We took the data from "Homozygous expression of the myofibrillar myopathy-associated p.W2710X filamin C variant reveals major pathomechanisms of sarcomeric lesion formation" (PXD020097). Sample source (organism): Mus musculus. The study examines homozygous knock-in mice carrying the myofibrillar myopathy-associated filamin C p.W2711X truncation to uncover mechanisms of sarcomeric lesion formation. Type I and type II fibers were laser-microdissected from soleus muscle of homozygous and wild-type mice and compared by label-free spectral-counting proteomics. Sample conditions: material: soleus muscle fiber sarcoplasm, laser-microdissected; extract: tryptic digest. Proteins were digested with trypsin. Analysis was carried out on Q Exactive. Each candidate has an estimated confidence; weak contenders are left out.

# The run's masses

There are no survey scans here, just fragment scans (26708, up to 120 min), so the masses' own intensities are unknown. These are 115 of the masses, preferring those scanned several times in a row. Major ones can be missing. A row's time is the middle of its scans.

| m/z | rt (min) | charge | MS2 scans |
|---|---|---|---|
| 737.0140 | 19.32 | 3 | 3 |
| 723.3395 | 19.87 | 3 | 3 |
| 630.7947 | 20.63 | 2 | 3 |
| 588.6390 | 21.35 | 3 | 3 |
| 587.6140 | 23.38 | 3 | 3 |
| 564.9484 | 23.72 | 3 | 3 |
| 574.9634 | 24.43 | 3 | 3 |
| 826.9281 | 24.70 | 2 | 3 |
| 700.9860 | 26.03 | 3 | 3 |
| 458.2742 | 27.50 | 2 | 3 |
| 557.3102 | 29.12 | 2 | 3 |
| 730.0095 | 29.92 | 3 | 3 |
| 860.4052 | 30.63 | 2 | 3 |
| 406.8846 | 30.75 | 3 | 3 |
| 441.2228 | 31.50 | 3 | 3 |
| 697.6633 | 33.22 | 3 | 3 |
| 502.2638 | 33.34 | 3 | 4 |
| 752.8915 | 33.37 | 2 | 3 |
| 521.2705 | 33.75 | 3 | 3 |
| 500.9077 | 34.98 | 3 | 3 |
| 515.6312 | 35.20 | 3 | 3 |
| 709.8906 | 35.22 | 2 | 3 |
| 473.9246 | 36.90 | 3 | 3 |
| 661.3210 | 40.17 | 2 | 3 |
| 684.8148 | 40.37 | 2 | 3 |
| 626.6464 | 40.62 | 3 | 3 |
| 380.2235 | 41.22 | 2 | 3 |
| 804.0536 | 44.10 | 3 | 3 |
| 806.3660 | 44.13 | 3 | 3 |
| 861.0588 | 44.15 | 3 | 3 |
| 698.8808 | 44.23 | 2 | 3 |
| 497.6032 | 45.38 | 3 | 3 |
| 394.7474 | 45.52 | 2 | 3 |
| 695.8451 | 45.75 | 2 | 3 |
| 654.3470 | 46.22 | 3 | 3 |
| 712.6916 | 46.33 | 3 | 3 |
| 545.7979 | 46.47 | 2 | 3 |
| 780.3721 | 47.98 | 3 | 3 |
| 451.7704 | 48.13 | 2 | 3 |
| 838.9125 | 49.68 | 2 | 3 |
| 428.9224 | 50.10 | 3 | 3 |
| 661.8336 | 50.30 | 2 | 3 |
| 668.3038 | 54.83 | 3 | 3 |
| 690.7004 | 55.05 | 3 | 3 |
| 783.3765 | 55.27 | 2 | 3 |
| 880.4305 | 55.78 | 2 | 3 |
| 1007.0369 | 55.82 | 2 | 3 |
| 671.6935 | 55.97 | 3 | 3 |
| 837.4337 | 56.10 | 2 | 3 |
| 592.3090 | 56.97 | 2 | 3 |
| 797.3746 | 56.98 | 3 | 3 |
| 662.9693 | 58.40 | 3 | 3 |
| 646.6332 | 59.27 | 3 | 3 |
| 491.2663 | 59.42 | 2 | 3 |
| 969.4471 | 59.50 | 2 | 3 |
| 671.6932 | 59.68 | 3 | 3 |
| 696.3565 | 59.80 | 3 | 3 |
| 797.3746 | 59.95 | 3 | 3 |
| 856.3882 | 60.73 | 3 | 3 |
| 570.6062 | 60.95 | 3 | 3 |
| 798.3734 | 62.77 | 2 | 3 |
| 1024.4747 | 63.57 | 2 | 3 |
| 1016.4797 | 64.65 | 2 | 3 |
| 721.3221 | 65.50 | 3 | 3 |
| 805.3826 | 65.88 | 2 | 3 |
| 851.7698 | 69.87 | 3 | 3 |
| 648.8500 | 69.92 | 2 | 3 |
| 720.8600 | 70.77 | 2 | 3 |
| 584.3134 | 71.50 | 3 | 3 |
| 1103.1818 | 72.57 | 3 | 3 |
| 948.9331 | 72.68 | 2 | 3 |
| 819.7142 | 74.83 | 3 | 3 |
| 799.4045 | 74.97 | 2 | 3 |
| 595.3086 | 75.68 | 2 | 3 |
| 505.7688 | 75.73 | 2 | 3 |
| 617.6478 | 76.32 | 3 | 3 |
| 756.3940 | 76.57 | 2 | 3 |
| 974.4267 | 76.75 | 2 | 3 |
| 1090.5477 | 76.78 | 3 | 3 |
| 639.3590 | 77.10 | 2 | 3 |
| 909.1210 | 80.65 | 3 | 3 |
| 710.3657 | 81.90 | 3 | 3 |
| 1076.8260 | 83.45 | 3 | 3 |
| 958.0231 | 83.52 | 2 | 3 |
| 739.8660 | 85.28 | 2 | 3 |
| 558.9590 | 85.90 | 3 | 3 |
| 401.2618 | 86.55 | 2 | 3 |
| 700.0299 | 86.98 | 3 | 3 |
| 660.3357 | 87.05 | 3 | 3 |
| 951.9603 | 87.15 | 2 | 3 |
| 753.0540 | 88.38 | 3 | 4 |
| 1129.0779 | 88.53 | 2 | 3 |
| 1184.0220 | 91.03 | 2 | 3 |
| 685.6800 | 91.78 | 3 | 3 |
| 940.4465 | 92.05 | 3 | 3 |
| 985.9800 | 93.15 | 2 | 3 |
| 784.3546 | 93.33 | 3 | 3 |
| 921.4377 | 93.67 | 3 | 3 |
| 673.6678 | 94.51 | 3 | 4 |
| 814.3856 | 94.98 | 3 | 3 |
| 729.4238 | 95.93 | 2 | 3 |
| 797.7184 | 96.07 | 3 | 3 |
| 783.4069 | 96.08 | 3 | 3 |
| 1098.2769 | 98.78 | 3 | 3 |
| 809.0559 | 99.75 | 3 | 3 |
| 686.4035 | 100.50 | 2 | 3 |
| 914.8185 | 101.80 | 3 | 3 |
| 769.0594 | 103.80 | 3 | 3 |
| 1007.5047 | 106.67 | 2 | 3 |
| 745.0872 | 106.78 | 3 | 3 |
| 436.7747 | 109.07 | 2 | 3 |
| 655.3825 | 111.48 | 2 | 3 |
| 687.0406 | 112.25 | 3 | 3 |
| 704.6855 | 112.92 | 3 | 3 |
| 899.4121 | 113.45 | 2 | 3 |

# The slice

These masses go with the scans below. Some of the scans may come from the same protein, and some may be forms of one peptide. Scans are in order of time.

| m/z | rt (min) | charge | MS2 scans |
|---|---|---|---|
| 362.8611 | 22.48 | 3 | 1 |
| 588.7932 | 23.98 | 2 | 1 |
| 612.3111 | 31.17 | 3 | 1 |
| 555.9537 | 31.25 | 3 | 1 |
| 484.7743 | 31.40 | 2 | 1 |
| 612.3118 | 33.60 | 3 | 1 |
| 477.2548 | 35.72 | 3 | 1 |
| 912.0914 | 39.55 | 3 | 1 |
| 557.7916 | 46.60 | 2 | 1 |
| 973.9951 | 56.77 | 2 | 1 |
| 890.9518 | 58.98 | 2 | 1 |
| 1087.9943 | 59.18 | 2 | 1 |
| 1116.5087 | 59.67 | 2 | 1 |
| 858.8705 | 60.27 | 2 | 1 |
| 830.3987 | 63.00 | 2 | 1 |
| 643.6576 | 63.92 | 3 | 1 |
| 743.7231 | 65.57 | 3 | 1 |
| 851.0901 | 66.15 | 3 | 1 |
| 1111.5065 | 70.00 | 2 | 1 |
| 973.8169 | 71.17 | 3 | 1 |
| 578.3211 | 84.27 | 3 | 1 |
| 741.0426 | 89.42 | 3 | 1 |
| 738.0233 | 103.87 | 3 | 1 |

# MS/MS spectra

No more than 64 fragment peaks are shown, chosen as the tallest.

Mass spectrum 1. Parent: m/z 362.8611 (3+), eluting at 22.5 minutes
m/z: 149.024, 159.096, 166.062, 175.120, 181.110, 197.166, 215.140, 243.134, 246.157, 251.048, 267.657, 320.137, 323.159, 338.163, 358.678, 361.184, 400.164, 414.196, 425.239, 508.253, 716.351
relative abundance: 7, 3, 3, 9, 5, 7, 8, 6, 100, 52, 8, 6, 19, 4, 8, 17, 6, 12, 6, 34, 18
Candidates, best first:
#1 KIEAHFDAR | 99%
Protein: Titin (Ttn, A2ASS6)
Assigned peaks: {"175.120": "y1", "246.157": "y2", "361.184": "y3", "508.253": "y4", "323.159": "y5^2", "716.351": "y6", "358.678": "y6^2", "414.196": "y7-H2O^2", "425.239": "b4-NH3", "215.140": "internal-IE-CO", "243.134": "internal-IE", "400.164": "internal-HFD"}

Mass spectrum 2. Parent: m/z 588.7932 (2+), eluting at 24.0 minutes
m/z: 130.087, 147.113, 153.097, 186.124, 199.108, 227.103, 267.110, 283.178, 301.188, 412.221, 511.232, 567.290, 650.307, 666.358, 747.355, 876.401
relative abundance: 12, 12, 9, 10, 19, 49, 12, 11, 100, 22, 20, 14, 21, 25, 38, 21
Candidates, best first:
#1 PEFHVHEPGK | 99%
Protein: Titin (Ttn, A2ASS6)
Assigned peaks: {"147.113": "y1", "301.188": "y3", "567.290": "y5", "666.358": "y6", "227.103": "b2", "511.232": "b4", "747.355": "b6", "876.401": "b7", "130.087": "y1-NH3", "186.124": "y2-H2O", "283.178": "y3-H2O", "412.221": "y4-H2O", "199.108": "a2", "267.110": "internal-HE"}

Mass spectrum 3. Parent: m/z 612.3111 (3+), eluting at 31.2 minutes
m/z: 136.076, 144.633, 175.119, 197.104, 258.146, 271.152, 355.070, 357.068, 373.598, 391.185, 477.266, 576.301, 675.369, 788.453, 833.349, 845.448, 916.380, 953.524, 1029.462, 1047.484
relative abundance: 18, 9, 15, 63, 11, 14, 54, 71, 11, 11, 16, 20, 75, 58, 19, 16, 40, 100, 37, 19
Candidates, best first:
#1 YGTDHTSATLIVK[+57.0215]DEK | 35%
Protein: Titin (Ttn, A2ASS6), if the peptide is right
Assigned peaks: {"391.185": "y3", "576.301": "y4", "675.369": "y5", "788.453": "y6", "833.349": "b8", "1047.484": "b10", "258.146": "y2-H2O", "916.380": "b9-H2O", "1029.462": "b10-H2O", "136.076": "Y immonium"}

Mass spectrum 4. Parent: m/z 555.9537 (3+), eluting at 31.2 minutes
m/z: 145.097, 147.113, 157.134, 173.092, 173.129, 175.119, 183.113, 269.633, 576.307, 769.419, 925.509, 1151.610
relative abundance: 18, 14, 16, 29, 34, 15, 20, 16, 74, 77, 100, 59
Candidates, best first:
#1 VTAENPEGVTEHK[+27.9949]VK | 35%
Protein: Titin (Ttn, A2ASS6), if the peptide is right
Assigned peaks: {"147.113": "y1", "769.419": "y6", "925.509": "y8", "1151.610": "y10", "576.307": "y10^2", "183.113": "b2-H2O", "173.129": "a2", "145.097": "internal-TA-CO", "173.092": "internal-TA"}

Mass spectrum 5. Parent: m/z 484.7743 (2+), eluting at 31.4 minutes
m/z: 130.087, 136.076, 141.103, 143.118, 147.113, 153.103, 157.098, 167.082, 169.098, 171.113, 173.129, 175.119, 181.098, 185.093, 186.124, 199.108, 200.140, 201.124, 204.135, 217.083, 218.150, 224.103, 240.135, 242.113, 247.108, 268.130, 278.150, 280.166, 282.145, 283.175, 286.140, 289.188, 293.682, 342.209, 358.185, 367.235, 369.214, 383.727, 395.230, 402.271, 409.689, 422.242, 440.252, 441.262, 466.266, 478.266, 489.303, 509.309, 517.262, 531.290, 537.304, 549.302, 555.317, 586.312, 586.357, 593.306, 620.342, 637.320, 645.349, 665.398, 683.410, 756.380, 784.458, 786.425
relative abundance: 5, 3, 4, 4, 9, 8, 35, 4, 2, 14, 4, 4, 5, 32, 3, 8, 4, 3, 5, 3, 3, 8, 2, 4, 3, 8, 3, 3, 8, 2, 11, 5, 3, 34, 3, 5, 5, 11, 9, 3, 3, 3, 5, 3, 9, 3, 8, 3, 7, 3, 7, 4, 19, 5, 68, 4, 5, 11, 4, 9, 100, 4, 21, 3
Candidates, best first:
#1 SPTPPSIAAK | 99%
Protein: Titin (Ttn, A2ASS6)
Assigned peaks: {"147.113": "y1", "218.150": "y2", "289.188": "y3", "402.271": "y4", "489.303": "y5", "586.357": "y6", "293.682": "y6^2", "683.410": "y7", "342.209": "y7^2", "784.458": "y8", "441.262": "y9^2", "185.093": "b2", "286.140": "b3", "130.087": "y1-NH3", "200.140": "y2-H2O", "201.124": "y2-NH3", "665.398": "y7-H2O", "383.727": "y8-H2O^2", "167.082": "b2-H2O", "268.130": "b3-H2O", "157.098": "a2", "171.113": "internal-PT-CO", "181.098": "internal-PT-H2O", "199.108": "internal-PT", "282.145": "internal-PPS", "369.214": "internal-PSIA", "395.230": "internal-PPSI", "440.252": "internal-PSIAA", "466.266": "internal-PPSIA", "537.304": "internal-PPSIAA"}

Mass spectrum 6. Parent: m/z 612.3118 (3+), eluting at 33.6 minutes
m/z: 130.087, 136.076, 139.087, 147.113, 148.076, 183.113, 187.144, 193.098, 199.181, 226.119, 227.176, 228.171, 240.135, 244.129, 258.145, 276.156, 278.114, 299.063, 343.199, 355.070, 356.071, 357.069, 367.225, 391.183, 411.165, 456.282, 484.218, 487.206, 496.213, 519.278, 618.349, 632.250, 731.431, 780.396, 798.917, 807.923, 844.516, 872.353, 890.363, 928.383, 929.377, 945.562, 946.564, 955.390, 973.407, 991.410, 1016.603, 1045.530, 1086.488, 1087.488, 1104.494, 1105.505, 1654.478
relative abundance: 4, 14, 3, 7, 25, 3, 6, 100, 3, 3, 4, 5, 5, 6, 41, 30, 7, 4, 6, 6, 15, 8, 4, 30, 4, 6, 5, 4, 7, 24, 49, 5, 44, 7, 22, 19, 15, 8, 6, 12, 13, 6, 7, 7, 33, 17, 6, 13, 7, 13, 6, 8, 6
Candidates, best first:
#1 [+57.0215]-YGTDHTSATLIVKDEK | 85%
Protein: Titin (Ttn, A2ASS6)
Assigned peaks: {"147.113": "y1", "276.156": "y2", "391.183": "y3", "519.278": "y4", "618.349": "y5", "731.431": "y6", "844.516": "y7", "945.562": "y8", "1016.603": "y9", "807.923": "y15^2", "278.114": "b2", "890.363": "b8", "991.410": "b9", "496.213": "b9^2", "1104.494": "b10", "780.396": "b14^2", "130.087": "y1-NH3", "258.145": "y2-H2O", "798.917": "y15-H2O^2", "872.353": "b8-H2O", "973.407": "b9-H2O", "487.206": "b9-H2O^2", "1086.488": "b10-H2O", "193.098": "a1", "199.181": "internal-LI-CO", "227.176": "internal-LI", "228.171": "internal-VK", "244.129": "internal-KD", "343.199": "internal-VKD", "411.165": "internal-GTDH", "456.282": "internal-IVKD", "136.076": "Y immonium", "946.564": "y8 M+1", "1105.505": "b10 M+1"}

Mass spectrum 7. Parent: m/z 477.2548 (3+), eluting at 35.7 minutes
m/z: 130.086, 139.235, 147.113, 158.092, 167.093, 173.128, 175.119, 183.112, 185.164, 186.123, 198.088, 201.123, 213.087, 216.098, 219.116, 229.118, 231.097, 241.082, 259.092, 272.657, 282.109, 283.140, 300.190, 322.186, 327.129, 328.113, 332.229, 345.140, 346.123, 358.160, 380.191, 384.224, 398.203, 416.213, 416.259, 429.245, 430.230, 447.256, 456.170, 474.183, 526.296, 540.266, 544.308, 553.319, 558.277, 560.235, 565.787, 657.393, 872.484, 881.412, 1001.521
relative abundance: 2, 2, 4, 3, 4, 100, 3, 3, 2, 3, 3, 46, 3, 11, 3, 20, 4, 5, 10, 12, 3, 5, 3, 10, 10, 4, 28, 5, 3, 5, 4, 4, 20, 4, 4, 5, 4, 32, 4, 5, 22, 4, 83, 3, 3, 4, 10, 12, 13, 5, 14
Candidates, best first:
#1 SLVEESQLPDGKK | 99%
Protein: Titin (Ttn, A2ASS6)
Assigned peaks: {"147.113": "y1", "332.229": "y3", "447.256": "y4", "544.308": "y5", "272.657": "y5^2", "657.393": "y6", "872.484": "y8", "1001.521": "y9", "565.787": "y10^2", "201.123": "b2", "300.190": "b3", "558.277": "b5", "130.086": "y1-NH3", "429.245": "y4-H2O", "430.230": "y4-NH3", "526.296": "y5-H2O", "384.224": "y7-H2O^2", "183.112": "b2-H2O", "540.266": "b5-H2O", "173.128": "a2", "186.123": "internal-GK", "198.088": "internal-SQ-H2O", "213.087": "internal-PD", "216.098": "internal-SQ", "229.118": "internal-VE", "231.097": "internal-EE-CO", "241.082": "internal-EE-H2O", "259.092": "internal-EE", "327.129": "internal-ESQ-H2O", "328.113": "internal-EES-H2O", "345.140": "internal-ESQ", "346.123": "internal-EES", "358.160": "internal-VEE", "398.203": "internal-PDGK", "474.183": "internal-EESQ"}

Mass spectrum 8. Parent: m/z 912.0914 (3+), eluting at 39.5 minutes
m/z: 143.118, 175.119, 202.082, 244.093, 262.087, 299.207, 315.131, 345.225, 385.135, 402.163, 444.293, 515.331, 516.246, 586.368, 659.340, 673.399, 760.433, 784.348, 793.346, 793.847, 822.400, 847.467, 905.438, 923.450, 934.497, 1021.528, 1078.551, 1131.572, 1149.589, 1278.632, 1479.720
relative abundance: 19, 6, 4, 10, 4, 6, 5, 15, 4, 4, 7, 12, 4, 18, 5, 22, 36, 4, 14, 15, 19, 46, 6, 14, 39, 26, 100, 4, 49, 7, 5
Candidates, best first:
#1 [+57.0215]-LKDSGTYTC[+57.0215]TASNEAGSSSSSAAVAVR | 70%
Protein: Titin (Ttn, A2ASS6), if the peptide is right
Assigned peaks: {"175.119": "y1", "345.225": "y3", "444.293": "y4", "515.331": "y5", "586.368": "y6", "673.399": "y7", "760.433": "y8", "847.467": "y9", "934.497": "y10", "1021.528": "y11", "1078.551": "y12", "1149.589": "y13", "1278.632": "y14", "299.207": "b2", "659.340": "b6", "822.400": "b7", "923.450": "b8", "793.346": "b14^2", "1131.572": "y13-H2O", "905.438": "b8-H2O", "143.118": "a1", "202.082": "internal-SN", "244.093": "internal-NE", "262.087": "internal-TC[+57.0215]", "315.131": "internal-NEA", "402.163": "internal-ASNE", "793.847": "b14^2 M+1"}

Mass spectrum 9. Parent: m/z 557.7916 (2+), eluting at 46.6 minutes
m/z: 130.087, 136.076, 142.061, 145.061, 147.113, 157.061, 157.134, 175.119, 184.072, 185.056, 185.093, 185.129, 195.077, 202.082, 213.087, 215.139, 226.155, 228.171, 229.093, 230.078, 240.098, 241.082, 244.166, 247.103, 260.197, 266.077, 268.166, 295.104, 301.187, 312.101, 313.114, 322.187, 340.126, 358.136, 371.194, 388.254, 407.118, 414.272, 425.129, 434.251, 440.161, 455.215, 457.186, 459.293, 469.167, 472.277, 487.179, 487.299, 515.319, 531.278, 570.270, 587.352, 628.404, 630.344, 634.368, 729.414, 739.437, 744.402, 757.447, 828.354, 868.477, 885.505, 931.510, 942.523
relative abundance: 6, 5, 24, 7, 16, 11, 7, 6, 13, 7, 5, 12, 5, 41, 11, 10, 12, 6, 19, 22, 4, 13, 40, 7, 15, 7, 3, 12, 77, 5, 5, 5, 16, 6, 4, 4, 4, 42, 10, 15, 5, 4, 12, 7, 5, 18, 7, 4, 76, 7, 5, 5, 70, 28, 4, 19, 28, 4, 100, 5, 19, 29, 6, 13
Candidates, best first:
#1 [+57.0215]-DGQELTLGPK | 80%
#2 D[+57.0215]GQELTLGPK | 10%
Protein: Titin (Ttn, A2ASS6)
Assigned peaks, assuming the first: {"147.113": "y1", "244.166": "y2", "301.187": "y3", "414.272": "y4", "515.319": "y5", "628.404": "y6", "757.447": "y7", "885.505": "y8", "942.523": "y9", "230.078": "b2", "358.136": "b3", "487.179": "b4", "130.087": "y1-NH3", "226.155": "y2-H2O", "739.437": "y7-H2O", "868.477": "y8-NH3", "434.251": "y8-H2O^2", "340.126": "b3-H2O", "469.167": "b4-H2O", "145.061": "a1", "202.082": "a2", "215.139": "internal-LT", "268.166": "internal-LGP", "371.194": "internal-QEL"}

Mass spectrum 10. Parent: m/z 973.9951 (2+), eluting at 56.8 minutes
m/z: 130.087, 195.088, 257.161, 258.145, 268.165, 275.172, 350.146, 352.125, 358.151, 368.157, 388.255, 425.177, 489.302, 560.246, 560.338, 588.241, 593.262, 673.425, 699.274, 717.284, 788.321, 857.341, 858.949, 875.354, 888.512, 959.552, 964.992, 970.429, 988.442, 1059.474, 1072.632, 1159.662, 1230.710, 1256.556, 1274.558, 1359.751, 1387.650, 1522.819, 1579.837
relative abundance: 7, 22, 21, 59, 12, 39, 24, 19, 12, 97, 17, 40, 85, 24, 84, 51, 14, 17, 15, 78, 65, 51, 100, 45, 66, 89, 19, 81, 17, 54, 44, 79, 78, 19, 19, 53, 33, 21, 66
Candidates, best first:
#1 TEHGYEASIAGSAIATLQK | 99%
Protein: Titin (Ttn, A2ASS6)
Assigned peaks: {"275.172": "y2", "388.255": "y3", "489.302": "y4", "560.338": "y5", "673.425": "y6", "888.512": "y9", "959.552": "y10", "1072.632": "y11", "1159.662": "y12", "1230.710": "y13", "1359.751": "y14", "1522.819": "y15", "1579.837": "y16", "858.949": "y17^2", "368.157": "b3", "425.177": "b4", "588.241": "b5", "717.284": "b6", "788.321": "b7", "875.354": "b8", "988.442": "b9", "1059.474": "b10", "1274.558": "b13", "1387.650": "b14", "130.087": "y1-NH3", "257.161": "y2-H2O", "258.145": "y2-NH3", "350.146": "b3-H2O", "699.274": "b6-H2O", "857.341": "b8-H2O", "970.429": "b9-H2O", "593.262": "b12-H2O^2", "1256.556": "b13-H2O", "560.246": "a5", "964.992": "prec-H2O^2", "195.088": "internal-HG", "358.151": "internal-HGY"}

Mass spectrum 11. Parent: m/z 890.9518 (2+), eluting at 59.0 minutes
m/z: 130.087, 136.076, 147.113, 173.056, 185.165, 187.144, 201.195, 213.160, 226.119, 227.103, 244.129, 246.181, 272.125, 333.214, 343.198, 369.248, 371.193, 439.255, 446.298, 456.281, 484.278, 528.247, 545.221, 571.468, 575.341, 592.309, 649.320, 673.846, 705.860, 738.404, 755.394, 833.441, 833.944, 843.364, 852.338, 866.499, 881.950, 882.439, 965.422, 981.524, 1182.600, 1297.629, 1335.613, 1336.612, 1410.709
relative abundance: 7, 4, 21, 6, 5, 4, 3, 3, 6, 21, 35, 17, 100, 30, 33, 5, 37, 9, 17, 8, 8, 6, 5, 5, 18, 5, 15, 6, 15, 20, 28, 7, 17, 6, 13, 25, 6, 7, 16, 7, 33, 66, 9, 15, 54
Candidates, best first:
#1 N[+0.9840]GVVLDSNDKYEISVK | 99%
Protein: Titin (Ttn, A2ASS6)
Assigned peaks: {"147.113": "y1", "246.181": "y2", "333.214": "y3", "446.298": "y4", "575.341": "y5", "738.404": "y6", "866.499": "y7", "981.524": "y8", "1182.600": "y10", "1297.629": "y11", "649.320": "y11^2", "1410.709": "y12", "705.860": "y12^2", "755.394": "y13^2", "833.441": "y15^2", "173.056": "b2", "272.125": "b3", "371.193": "b4", "484.278": "b5", "1335.613": "b12", "130.087": "y1-NH3", "244.129": "a3", "343.198": "a4", "456.281": "a5", "881.950": "prec-H2O^2", "882.439": "prec-NH3^2", "185.165": "internal-VL-CO", "213.160": "internal-VL", "369.248": "internal-GVVL", "136.076": "Y immonium"}

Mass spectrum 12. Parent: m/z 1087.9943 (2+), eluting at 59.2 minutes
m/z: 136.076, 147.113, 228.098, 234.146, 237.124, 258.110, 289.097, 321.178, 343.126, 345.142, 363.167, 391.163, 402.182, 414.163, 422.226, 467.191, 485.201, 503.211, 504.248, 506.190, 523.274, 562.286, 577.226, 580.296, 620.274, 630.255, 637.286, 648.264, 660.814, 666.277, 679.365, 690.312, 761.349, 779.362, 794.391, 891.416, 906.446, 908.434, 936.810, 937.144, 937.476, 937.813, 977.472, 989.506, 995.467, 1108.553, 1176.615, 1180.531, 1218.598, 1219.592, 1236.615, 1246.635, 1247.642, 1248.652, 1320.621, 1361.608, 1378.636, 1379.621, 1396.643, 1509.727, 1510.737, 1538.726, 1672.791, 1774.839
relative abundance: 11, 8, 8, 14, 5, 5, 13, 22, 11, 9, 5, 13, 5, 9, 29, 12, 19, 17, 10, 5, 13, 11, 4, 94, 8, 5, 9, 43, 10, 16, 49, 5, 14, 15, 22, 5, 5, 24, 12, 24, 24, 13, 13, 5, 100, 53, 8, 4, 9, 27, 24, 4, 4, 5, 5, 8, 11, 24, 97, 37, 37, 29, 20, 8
Candidates, best first:
#1 AADSGTYIC[+57.0215]QLSNDVGTTSSK | 99%
Protein: Titin (Ttn, A2ASS6)
Assigned peaks: {"147.113": "y1", "234.146": "y2", "321.178": "y3", "422.226": "y4", "523.274": "y5", "580.296": "y6", "679.365": "y7", "794.391": "y8", "908.434": "y9", "995.467": "y10", "1108.553": "y11", "1236.615": "y12", "1396.643": "y13", "1509.727": "y14", "1672.791": "y15", "258.110": "b3", "345.142": "b4", "503.211": "b6", "666.277": "b7", "779.362": "b8", "1180.531": "b11", "562.286": "y6-H2O", "891.416": "y9-NH3", "1218.598": "y12-H2O", "1219.592": "y12-NH3", "1378.636": "y13-H2O", "1379.621": "y13-NH3", "690.312": "y13-NH3^2", "485.201": "b6-H2O", "648.264": "b7-H2O", "761.349": "b8-H2O", "289.097": "internal-C[+57.0215]Q", "402.182": "internal-IC[+57.0215]Q", "136.076": "Y immonium", "1510.737": "y14 M+1"}

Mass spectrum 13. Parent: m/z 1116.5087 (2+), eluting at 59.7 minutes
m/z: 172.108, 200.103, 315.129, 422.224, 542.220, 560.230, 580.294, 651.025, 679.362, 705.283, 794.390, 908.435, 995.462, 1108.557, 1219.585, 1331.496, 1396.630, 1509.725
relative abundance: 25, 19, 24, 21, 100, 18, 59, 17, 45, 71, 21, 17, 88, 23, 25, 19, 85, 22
Against scan 12, this peptide measures about 57.03 Da heavier. Recurring here: that scan's y6, y7, y8, y9, y10, y11, y13 and y14. Moved by the same mass: that scan's b6 to 560.230.
Candidates, best first:
#1 [+57.0215]-AADSGTYIC[+57.0215]QLSNDVGTTSSK | 75%
Protein: Titin (Ttn, A2ASS6), if the peptide is right
Assigned peaks: {"422.224": "y4", "580.294": "y6", "679.362": "y7", "794.390": "y8", "908.435": "y9", "995.462": "y10", "1108.557": "y11", "1396.630": "y13", "1509.725": "y14", "200.103": "b2", "315.129": "b3", "560.230": "b6", "1219.585": "y12-NH3", "542.220": "b6-H2O", "705.283": "b7-H2O", "172.108": "a2"}

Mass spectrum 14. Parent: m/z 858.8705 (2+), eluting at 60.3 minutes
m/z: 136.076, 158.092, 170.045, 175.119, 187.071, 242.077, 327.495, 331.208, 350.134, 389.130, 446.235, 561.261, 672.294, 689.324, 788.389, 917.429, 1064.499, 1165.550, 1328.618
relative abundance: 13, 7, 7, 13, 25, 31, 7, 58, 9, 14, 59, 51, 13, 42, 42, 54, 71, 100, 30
Candidates, best first:
#1 DSGEYTFEVQN[+0.9840]DVGR | 98%
Protein: Titin (Ttn, A2ASS6)
Assigned peaks: {"175.119": "y1", "331.208": "y3", "446.235": "y4", "561.261": "y5", "689.324": "y6", "788.389": "y7", "917.429": "y8", "1064.499": "y9", "1165.550": "y10", "1328.618": "y11", "389.130": "b4", "158.092": "y1-NH3", "672.294": "y6-NH3", "242.077": "b3-H2O", "187.071": "internal-GE", "350.134": "internal-GEY", "136.076": "Y immonium"}

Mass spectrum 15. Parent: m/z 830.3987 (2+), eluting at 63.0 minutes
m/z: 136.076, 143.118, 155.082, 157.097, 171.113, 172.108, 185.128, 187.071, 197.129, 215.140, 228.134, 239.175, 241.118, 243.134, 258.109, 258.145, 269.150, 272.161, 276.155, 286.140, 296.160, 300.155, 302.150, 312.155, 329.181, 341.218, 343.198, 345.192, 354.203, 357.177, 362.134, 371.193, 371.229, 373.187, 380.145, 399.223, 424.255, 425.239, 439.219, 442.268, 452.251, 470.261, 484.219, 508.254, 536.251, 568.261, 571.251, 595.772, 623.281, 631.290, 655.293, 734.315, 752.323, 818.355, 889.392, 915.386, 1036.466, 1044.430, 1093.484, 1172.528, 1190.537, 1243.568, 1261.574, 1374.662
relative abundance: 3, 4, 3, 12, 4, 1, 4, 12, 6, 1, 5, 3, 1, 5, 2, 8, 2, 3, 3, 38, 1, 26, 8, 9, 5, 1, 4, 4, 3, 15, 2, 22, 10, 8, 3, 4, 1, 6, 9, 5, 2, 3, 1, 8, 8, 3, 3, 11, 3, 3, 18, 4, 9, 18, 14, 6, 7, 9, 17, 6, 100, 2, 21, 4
Candidates, best first:
#1 VGEIAPGFAYSEYEK | 99%
Protein: Titin (Ttn, A2ASS6)
Assigned peaks: {"276.155": "y2", "439.219": "y3", "568.261": "y4", "655.293": "y5", "818.355": "y6", "889.392": "y7", "1036.466": "y8", "1093.484": "y9", "1190.537": "y10", "595.772": "y10^2", "1261.574": "y11", "631.290": "y11^2", "1374.662": "y12", "157.097": "b2", "286.140": "b3", "399.223": "b4", "470.261": "b5", "1172.528": "y10-H2O", "1243.568": "y11-H2O", "452.251": "b5-H2O", "258.145": "a3", "371.229": "a4", "442.268": "a5", "155.082": "internal-PG", "185.128": "internal-IA", "187.071": "internal-GE", "215.140": "internal-EI-CO", "243.134": "internal-EI", "300.155": "internal-GEI", "302.150": "internal-PGF", "362.134": "internal-YSE-H2O", "371.193": "internal-GEIA", "373.187": "internal-APGF", "380.145": "internal-YSE", "536.251": "internal-PGFAY", "623.281": "internal-PGFAYS", "136.076": "Y immonium"}

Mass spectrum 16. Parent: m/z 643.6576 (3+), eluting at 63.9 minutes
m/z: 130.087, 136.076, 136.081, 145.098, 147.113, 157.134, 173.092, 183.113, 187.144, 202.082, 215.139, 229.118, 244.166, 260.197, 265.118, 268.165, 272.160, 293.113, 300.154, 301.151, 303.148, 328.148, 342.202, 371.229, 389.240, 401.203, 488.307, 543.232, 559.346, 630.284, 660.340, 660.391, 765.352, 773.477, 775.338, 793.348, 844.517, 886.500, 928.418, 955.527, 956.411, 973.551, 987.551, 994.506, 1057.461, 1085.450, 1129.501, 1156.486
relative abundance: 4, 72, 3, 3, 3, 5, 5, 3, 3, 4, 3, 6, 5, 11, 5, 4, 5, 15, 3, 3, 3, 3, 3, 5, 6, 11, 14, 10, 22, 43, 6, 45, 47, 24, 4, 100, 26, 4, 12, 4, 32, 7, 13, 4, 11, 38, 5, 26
Candidates, best first:
#1 [+57.0215]-RTEEGYYEAITAVELK | 50%
#2 RTEE[+57.0215]GYYEAITAVELK | 10%
#3 RTE[+57.0215]EGYYEAITAVELK | 10%
Protein: Titin (Ttn, A2ASS6), if the peptide is right
Assigned peaks, assuming the first: {"147.113": "y1", "260.197": "y2", "389.240": "y3", "488.307": "y4", "559.346": "y5", "660.391": "y6", "773.477": "y7", "844.517": "y8", "973.551": "y9", "630.284": "b5", "793.348": "b6", "956.411": "b7", "1085.450": "b8", "543.232": "b8^2", "1156.486": "b9", "130.087": "y1-NH3", "371.229": "y3-H2O", "775.338": "b6-H2O", "765.352": "a6", "928.418": "a7", "1057.461": "a8", "145.098": "internal-TA-CO", "173.092": "internal-TA", "187.144": "internal-IT-CO", "215.139": "internal-IT", "229.118": "internal-VE", "265.118": "internal-YE-CO", "272.160": "internal-TAV", "293.113": "internal-YE", "300.154": "internal-AVE", "342.202": "internal-VEL", "401.203": "internal-TAVE", "136.076": "Y immonium"}

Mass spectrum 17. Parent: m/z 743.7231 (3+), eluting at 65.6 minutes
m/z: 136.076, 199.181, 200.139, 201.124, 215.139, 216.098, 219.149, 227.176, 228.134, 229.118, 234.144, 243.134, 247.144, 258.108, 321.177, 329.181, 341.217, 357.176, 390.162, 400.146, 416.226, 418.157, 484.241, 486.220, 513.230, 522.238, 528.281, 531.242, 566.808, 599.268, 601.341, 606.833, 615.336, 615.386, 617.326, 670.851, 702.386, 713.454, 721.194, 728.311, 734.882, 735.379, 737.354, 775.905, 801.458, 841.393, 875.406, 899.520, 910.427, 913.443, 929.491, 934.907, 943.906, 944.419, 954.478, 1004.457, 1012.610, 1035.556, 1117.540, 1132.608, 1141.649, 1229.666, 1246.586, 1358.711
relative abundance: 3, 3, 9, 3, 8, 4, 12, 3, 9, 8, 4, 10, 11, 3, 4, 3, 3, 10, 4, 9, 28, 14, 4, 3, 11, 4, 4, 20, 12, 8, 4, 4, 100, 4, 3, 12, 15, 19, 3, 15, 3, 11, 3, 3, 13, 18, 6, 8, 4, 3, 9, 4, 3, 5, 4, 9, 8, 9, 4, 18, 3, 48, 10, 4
Candidates, best first:
#1 DSSGALIVQEPPSFVTK[+57.0215]PGSR | 90%
Protein: Titin (Ttn, A2ASS6)
Assigned peaks: {"416.226": "y4", "601.341": "y5", "702.386": "y6", "801.458": "y7", "1035.556": "y9", "1132.608": "y10", "566.808": "y10^2", "1229.666": "y11", "615.336": "y11^2", "1358.711": "y12", "418.157": "b5", "531.242": "b6", "670.851": "y12-H2O^2", "734.882": "y13-H2O^2", "735.379": "y13-NH3^2", "400.146": "b5-H2O", "513.230": "b6-H2O", "390.162": "a5", "199.181": "internal-LI-CO", "200.139": "internal-VQ-CO", "201.124": "internal-VT", "216.098": "internal-SGA", "219.149": "internal-FV-CO", "227.176": "internal-LI", "228.134": "internal-VQ", "247.144": "internal-FV", "258.108": "internal-QE", "329.181": "internal-SGAL", "341.217": "internal-IVQ", "357.176": "internal-VQE", "528.281": "internal-PPSFV"}

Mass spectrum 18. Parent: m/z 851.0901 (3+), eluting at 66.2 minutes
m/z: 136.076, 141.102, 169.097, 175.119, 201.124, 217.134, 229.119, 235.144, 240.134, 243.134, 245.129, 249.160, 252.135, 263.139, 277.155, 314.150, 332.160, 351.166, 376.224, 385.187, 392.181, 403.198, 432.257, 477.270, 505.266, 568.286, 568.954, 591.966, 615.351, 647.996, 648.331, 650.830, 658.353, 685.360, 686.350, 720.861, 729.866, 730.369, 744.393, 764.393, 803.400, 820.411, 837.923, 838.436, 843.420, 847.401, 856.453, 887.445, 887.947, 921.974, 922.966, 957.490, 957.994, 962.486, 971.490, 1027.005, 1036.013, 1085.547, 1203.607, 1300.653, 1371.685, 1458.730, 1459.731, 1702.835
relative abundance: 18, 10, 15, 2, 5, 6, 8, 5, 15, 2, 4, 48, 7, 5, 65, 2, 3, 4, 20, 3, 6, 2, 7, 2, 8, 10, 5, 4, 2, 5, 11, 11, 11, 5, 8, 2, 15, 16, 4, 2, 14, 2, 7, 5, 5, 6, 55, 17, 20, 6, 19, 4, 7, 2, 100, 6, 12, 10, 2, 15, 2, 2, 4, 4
Candidates, best first: no confident match

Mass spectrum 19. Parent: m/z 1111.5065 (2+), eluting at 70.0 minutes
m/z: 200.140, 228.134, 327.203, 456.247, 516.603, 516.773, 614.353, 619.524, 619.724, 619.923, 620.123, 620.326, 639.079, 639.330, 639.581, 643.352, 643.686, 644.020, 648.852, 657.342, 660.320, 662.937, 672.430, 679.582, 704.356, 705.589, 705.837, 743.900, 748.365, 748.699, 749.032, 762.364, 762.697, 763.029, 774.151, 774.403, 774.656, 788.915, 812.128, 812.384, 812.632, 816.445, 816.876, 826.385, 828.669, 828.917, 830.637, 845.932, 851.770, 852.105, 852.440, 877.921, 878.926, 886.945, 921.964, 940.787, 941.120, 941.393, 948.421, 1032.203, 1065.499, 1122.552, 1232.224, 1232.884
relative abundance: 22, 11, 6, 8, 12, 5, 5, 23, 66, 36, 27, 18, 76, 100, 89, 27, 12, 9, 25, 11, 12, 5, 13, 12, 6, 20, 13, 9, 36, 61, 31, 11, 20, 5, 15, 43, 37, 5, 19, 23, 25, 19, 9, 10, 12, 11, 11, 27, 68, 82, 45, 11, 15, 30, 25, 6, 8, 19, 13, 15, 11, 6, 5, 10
Candidates, best first: no confident match

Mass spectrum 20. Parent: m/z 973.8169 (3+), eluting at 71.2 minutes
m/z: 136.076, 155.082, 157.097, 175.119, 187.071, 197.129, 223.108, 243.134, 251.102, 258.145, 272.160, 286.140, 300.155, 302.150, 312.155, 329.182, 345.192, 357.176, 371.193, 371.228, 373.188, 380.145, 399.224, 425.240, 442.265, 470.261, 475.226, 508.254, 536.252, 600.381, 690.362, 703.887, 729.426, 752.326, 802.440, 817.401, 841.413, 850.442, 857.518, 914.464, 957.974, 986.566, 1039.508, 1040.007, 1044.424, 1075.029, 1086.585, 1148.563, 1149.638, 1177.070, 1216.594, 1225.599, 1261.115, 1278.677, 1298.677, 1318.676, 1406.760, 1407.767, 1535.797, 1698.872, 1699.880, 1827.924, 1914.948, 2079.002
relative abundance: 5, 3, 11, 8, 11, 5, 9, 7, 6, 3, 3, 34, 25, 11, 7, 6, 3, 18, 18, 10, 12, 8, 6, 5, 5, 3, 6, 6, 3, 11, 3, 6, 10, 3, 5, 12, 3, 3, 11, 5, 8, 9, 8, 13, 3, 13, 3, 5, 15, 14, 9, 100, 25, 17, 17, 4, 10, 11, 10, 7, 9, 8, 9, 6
Relative to scan 15, the neutral mass is about 1259.65 Da heavier. The peaks in common include that scan's b2, b3, b4 and b5. Moved by the same mass, divided by the ion's charge: that scan's y2 to 1535.797 (y12 here), y3 to 1698.872 (y13 here), y4 to 1827.924 (y14 here), y5 to 1914.948 (y15 here), y10^2 to 1225.599 (y20^2 here).
Candidates, best first:
#1 VGEIAPGFAYSEYEKEYEKEQALIR | 99%
Protein: Titin (Ttn, A2ASS6)
Assigned peaks: {"175.119": "y1", "600.381": "y5", "729.426": "y6", "857.518": "y7", "986.566": "y8", "1149.638": "y9", "1278.677": "y10", "1406.760": "y11", "703.887": "y11^2", "1535.797": "y12", "1698.872": "y13", "1827.924": "y14", "914.464": "y14^2", "1914.948": "y15", "957.974": "y15^2", "1039.508": "y16^2", "1075.029": "y17^2", "1148.563": "y18^2", "1177.070": "y19^2", "1225.599": "y20^2", "1261.115": "y21^2", "157.097": "b2", "286.140": "b3", "399.224": "b4", "470.261": "b5", "1216.594": "y20-H2O^2", "258.145": "a3", "371.228": "a4", "442.265": "a5", "155.082": "internal-PG", "187.071": "internal-GE", "223.108": "internal-YS-CO", "243.134": "internal-EI", "251.102": "internal-YS", "300.155": "internal-GEI", "302.150": "internal-PGF", "371.193": "internal-GEIA", "373.188": "internal-APGF", "380.145": "internal-YSE", "536.252": "internal-PGFAY", "136.076": "Y immonium", "1040.007": "y16^2 M+1", "1407.767": "y11 M+1", "1699.880": "y13 M+1"}

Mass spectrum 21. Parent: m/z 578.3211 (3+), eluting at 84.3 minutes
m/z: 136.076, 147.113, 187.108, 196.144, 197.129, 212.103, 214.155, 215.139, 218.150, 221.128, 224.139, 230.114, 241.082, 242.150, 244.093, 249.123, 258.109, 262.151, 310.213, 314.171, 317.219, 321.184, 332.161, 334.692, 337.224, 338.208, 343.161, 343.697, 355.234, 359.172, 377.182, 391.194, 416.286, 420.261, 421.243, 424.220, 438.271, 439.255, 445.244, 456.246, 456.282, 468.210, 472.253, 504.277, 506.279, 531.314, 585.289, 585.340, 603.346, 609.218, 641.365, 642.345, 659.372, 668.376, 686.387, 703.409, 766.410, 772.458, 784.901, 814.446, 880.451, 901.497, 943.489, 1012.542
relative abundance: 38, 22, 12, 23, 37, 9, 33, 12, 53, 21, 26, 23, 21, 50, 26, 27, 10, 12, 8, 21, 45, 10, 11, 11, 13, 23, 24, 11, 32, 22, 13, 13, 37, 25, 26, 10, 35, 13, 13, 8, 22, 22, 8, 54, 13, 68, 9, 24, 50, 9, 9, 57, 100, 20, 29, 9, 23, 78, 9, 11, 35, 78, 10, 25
Candidates, best first:
#1 QLITFTQELQDVVAK | 99%
Protein: Titin (Ttn, A2ASS6)
Assigned peaks: {"147.113": "y1", "218.150": "y2", "317.219": "y3", "416.286": "y4", "531.314": "y5", "659.372": "y6", "772.458": "y7", "901.497": "y8", "242.150": "b2", "355.234": "b3", "456.282": "b4", "603.346": "b5", "641.365": "y6-H2O", "642.345": "y6-NH3", "321.184": "y6-H2O^2", "506.279": "y9-H2O^2", "224.139": "b2-H2O", "337.224": "b3-H2O", "338.208": "b3-NH3", "438.271": "b4-H2O", "439.255": "b4-NH3", "585.340": "b5-H2O", "686.387": "b6-H2O", "814.446": "b7-H2O", "943.489": "b8-H2O", "214.155": "a2", "197.129": "internal-IT-H2O", "212.103": "internal-TQ-H2O", "215.139": "internal-IT", "221.128": "internal-TF-CO", "230.114": "internal-TQ", "244.093": "internal-QD", "249.123": "internal-TF", "258.109": "internal-QE", "314.171": "internal-DVV", "343.161": "internal-QDV", "359.172": "internal-FTQ-H2O", "377.182": "internal-FTQ", "456.246": "internal-LQDV"}

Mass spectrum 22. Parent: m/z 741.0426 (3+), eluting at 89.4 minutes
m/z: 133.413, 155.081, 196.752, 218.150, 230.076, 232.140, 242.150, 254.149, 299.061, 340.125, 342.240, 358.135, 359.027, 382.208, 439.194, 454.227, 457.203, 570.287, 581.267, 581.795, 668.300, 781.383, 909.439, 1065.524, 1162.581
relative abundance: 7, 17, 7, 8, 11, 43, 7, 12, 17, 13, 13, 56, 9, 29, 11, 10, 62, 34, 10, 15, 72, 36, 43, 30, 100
Candidates, best first:
#1 [+57.0215]-DGQVISTSTLPGVQISFSDGR | 70%
Protein: Titin (Ttn, A2ASS6), if the peptide is right
Assigned peaks: {"232.140": "y2", "581.267": "y5", "668.300": "y6", "781.383": "y7", "909.439": "y8", "1065.524": "y10", "1162.581": "y11", "581.795": "y11^2", "230.076": "b2", "358.135": "b3", "457.203": "b4", "570.287": "b5", "340.125": "b3-H2O", "439.194": "b4-H2O", "155.081": "internal-PG", "242.150": "internal-QI", "254.149": "internal-PGV", "382.208": "internal-PGVQ"}

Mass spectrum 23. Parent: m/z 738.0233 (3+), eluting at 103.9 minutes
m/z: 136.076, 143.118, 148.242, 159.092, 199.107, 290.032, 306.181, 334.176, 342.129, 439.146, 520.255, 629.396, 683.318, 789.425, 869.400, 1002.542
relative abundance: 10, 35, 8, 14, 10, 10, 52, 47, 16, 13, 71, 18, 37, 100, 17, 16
Candidates, best first:
#1 [+57.0215]-IYWYWPEDNVC[+57.0215]ELVIR | 40%
Protein: Titin (Ttn, A2ASS6), if the peptide is right
Assigned peaks: {"629.396": "y5", "789.425": "y6", "1002.542": "y8", "334.176": "b2", "520.255": "b3", "683.318": "b4", "869.400": "b5", "143.118": "a1", "306.181": "a2", "342.129": "internal-PED", "136.076": "Y immonium", "159.092": "W immonium"}

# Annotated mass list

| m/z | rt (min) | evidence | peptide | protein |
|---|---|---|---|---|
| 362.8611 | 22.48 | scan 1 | KIEAHFDAR | Ttn |
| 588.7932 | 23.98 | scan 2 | PEFHVHEPGK | Ttn |
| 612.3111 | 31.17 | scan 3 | YGTDHTSATLIVK[+57.0215]DEK (only a guess) | Ttn, if the peptide is right |
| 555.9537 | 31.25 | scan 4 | VTAENPEGVTEHK[+27.9949]VK (only a guess) | Ttn, if the peptide is right |
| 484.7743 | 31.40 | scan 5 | SPTPPSIAAK | Ttn |
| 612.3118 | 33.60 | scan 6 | [+57.0215]-YGTDHTSATLIVKDEK | Ttn |
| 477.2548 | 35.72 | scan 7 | SLVEESQLPDGKK | Ttn |
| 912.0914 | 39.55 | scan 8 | [+57.0215]-LKDSGTYTC[+57.0215]TASNEAGSSSSSAAVAVR (uncertain) | Ttn, if the peptide is right |
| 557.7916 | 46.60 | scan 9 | [+57.0215]-DGQELTLGPK (site uncertain) | Ttn |
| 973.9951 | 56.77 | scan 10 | TEHGYEASIAGSAIATLQK | Ttn |
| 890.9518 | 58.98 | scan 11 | N[+0.9840]GVVLDSNDKYEISVK | Ttn |
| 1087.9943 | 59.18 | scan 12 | AADSGTYIC[+57.0215]QLSNDVGTTSSK | Ttn |
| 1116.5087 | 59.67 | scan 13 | [+57.0215]-AADSGTYIC[+57.0215]QLSNDVGTTSSK (uncertain) | Ttn, if the peptide is right |
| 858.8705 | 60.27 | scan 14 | DSGEYTFEVQN[+0.9840]DVGR | Ttn |
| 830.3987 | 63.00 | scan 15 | VGEIAPGFAYSEYEK | Ttn |
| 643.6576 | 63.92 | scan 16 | [+57.0215]-RTEEGYYEAITAVELK (uncertain) | Ttn, if the peptide is right |
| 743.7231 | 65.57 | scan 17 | DSSGALIVQEPPSFVTK[+57.0215]PGSR | Ttn |
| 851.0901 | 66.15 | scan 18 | unknown | - |
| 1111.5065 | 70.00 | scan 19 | unknown | - |
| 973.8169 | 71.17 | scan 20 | VGEIAPGFAYSEYEKEYEKEQALIR | Ttn |
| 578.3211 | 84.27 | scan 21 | QLITFTQELQDVVAK | Ttn |
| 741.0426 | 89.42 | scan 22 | [+57.0215]-DGQVISTSTLPGVQISFSDGR (uncertain) | Ttn, if the peptide is right |
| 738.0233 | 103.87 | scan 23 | [+57.0215]-IYWYWPEDNVC[+57.0215]ELVIR (only a guess) | Ttn, if the peptide is right |

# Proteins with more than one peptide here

- Scans 1, 2, 5, 6, 7, 9, 10, 11, 12, 14, 15, 17, 20 and 21: 14 peptides of Titin (Ttn, A2ASS6). These scans cover residues 224-232, 264-273, 827-845, 1204-1228, 1789-1817, 1953-1962, 2178-2192, 2749-2764, 5083-5103, 5503-5512, 5533-5547 and 5720-5740 of its 35213 residues. Scans 3, 4, 8, 13, 16, 22 and 23 may belong here too.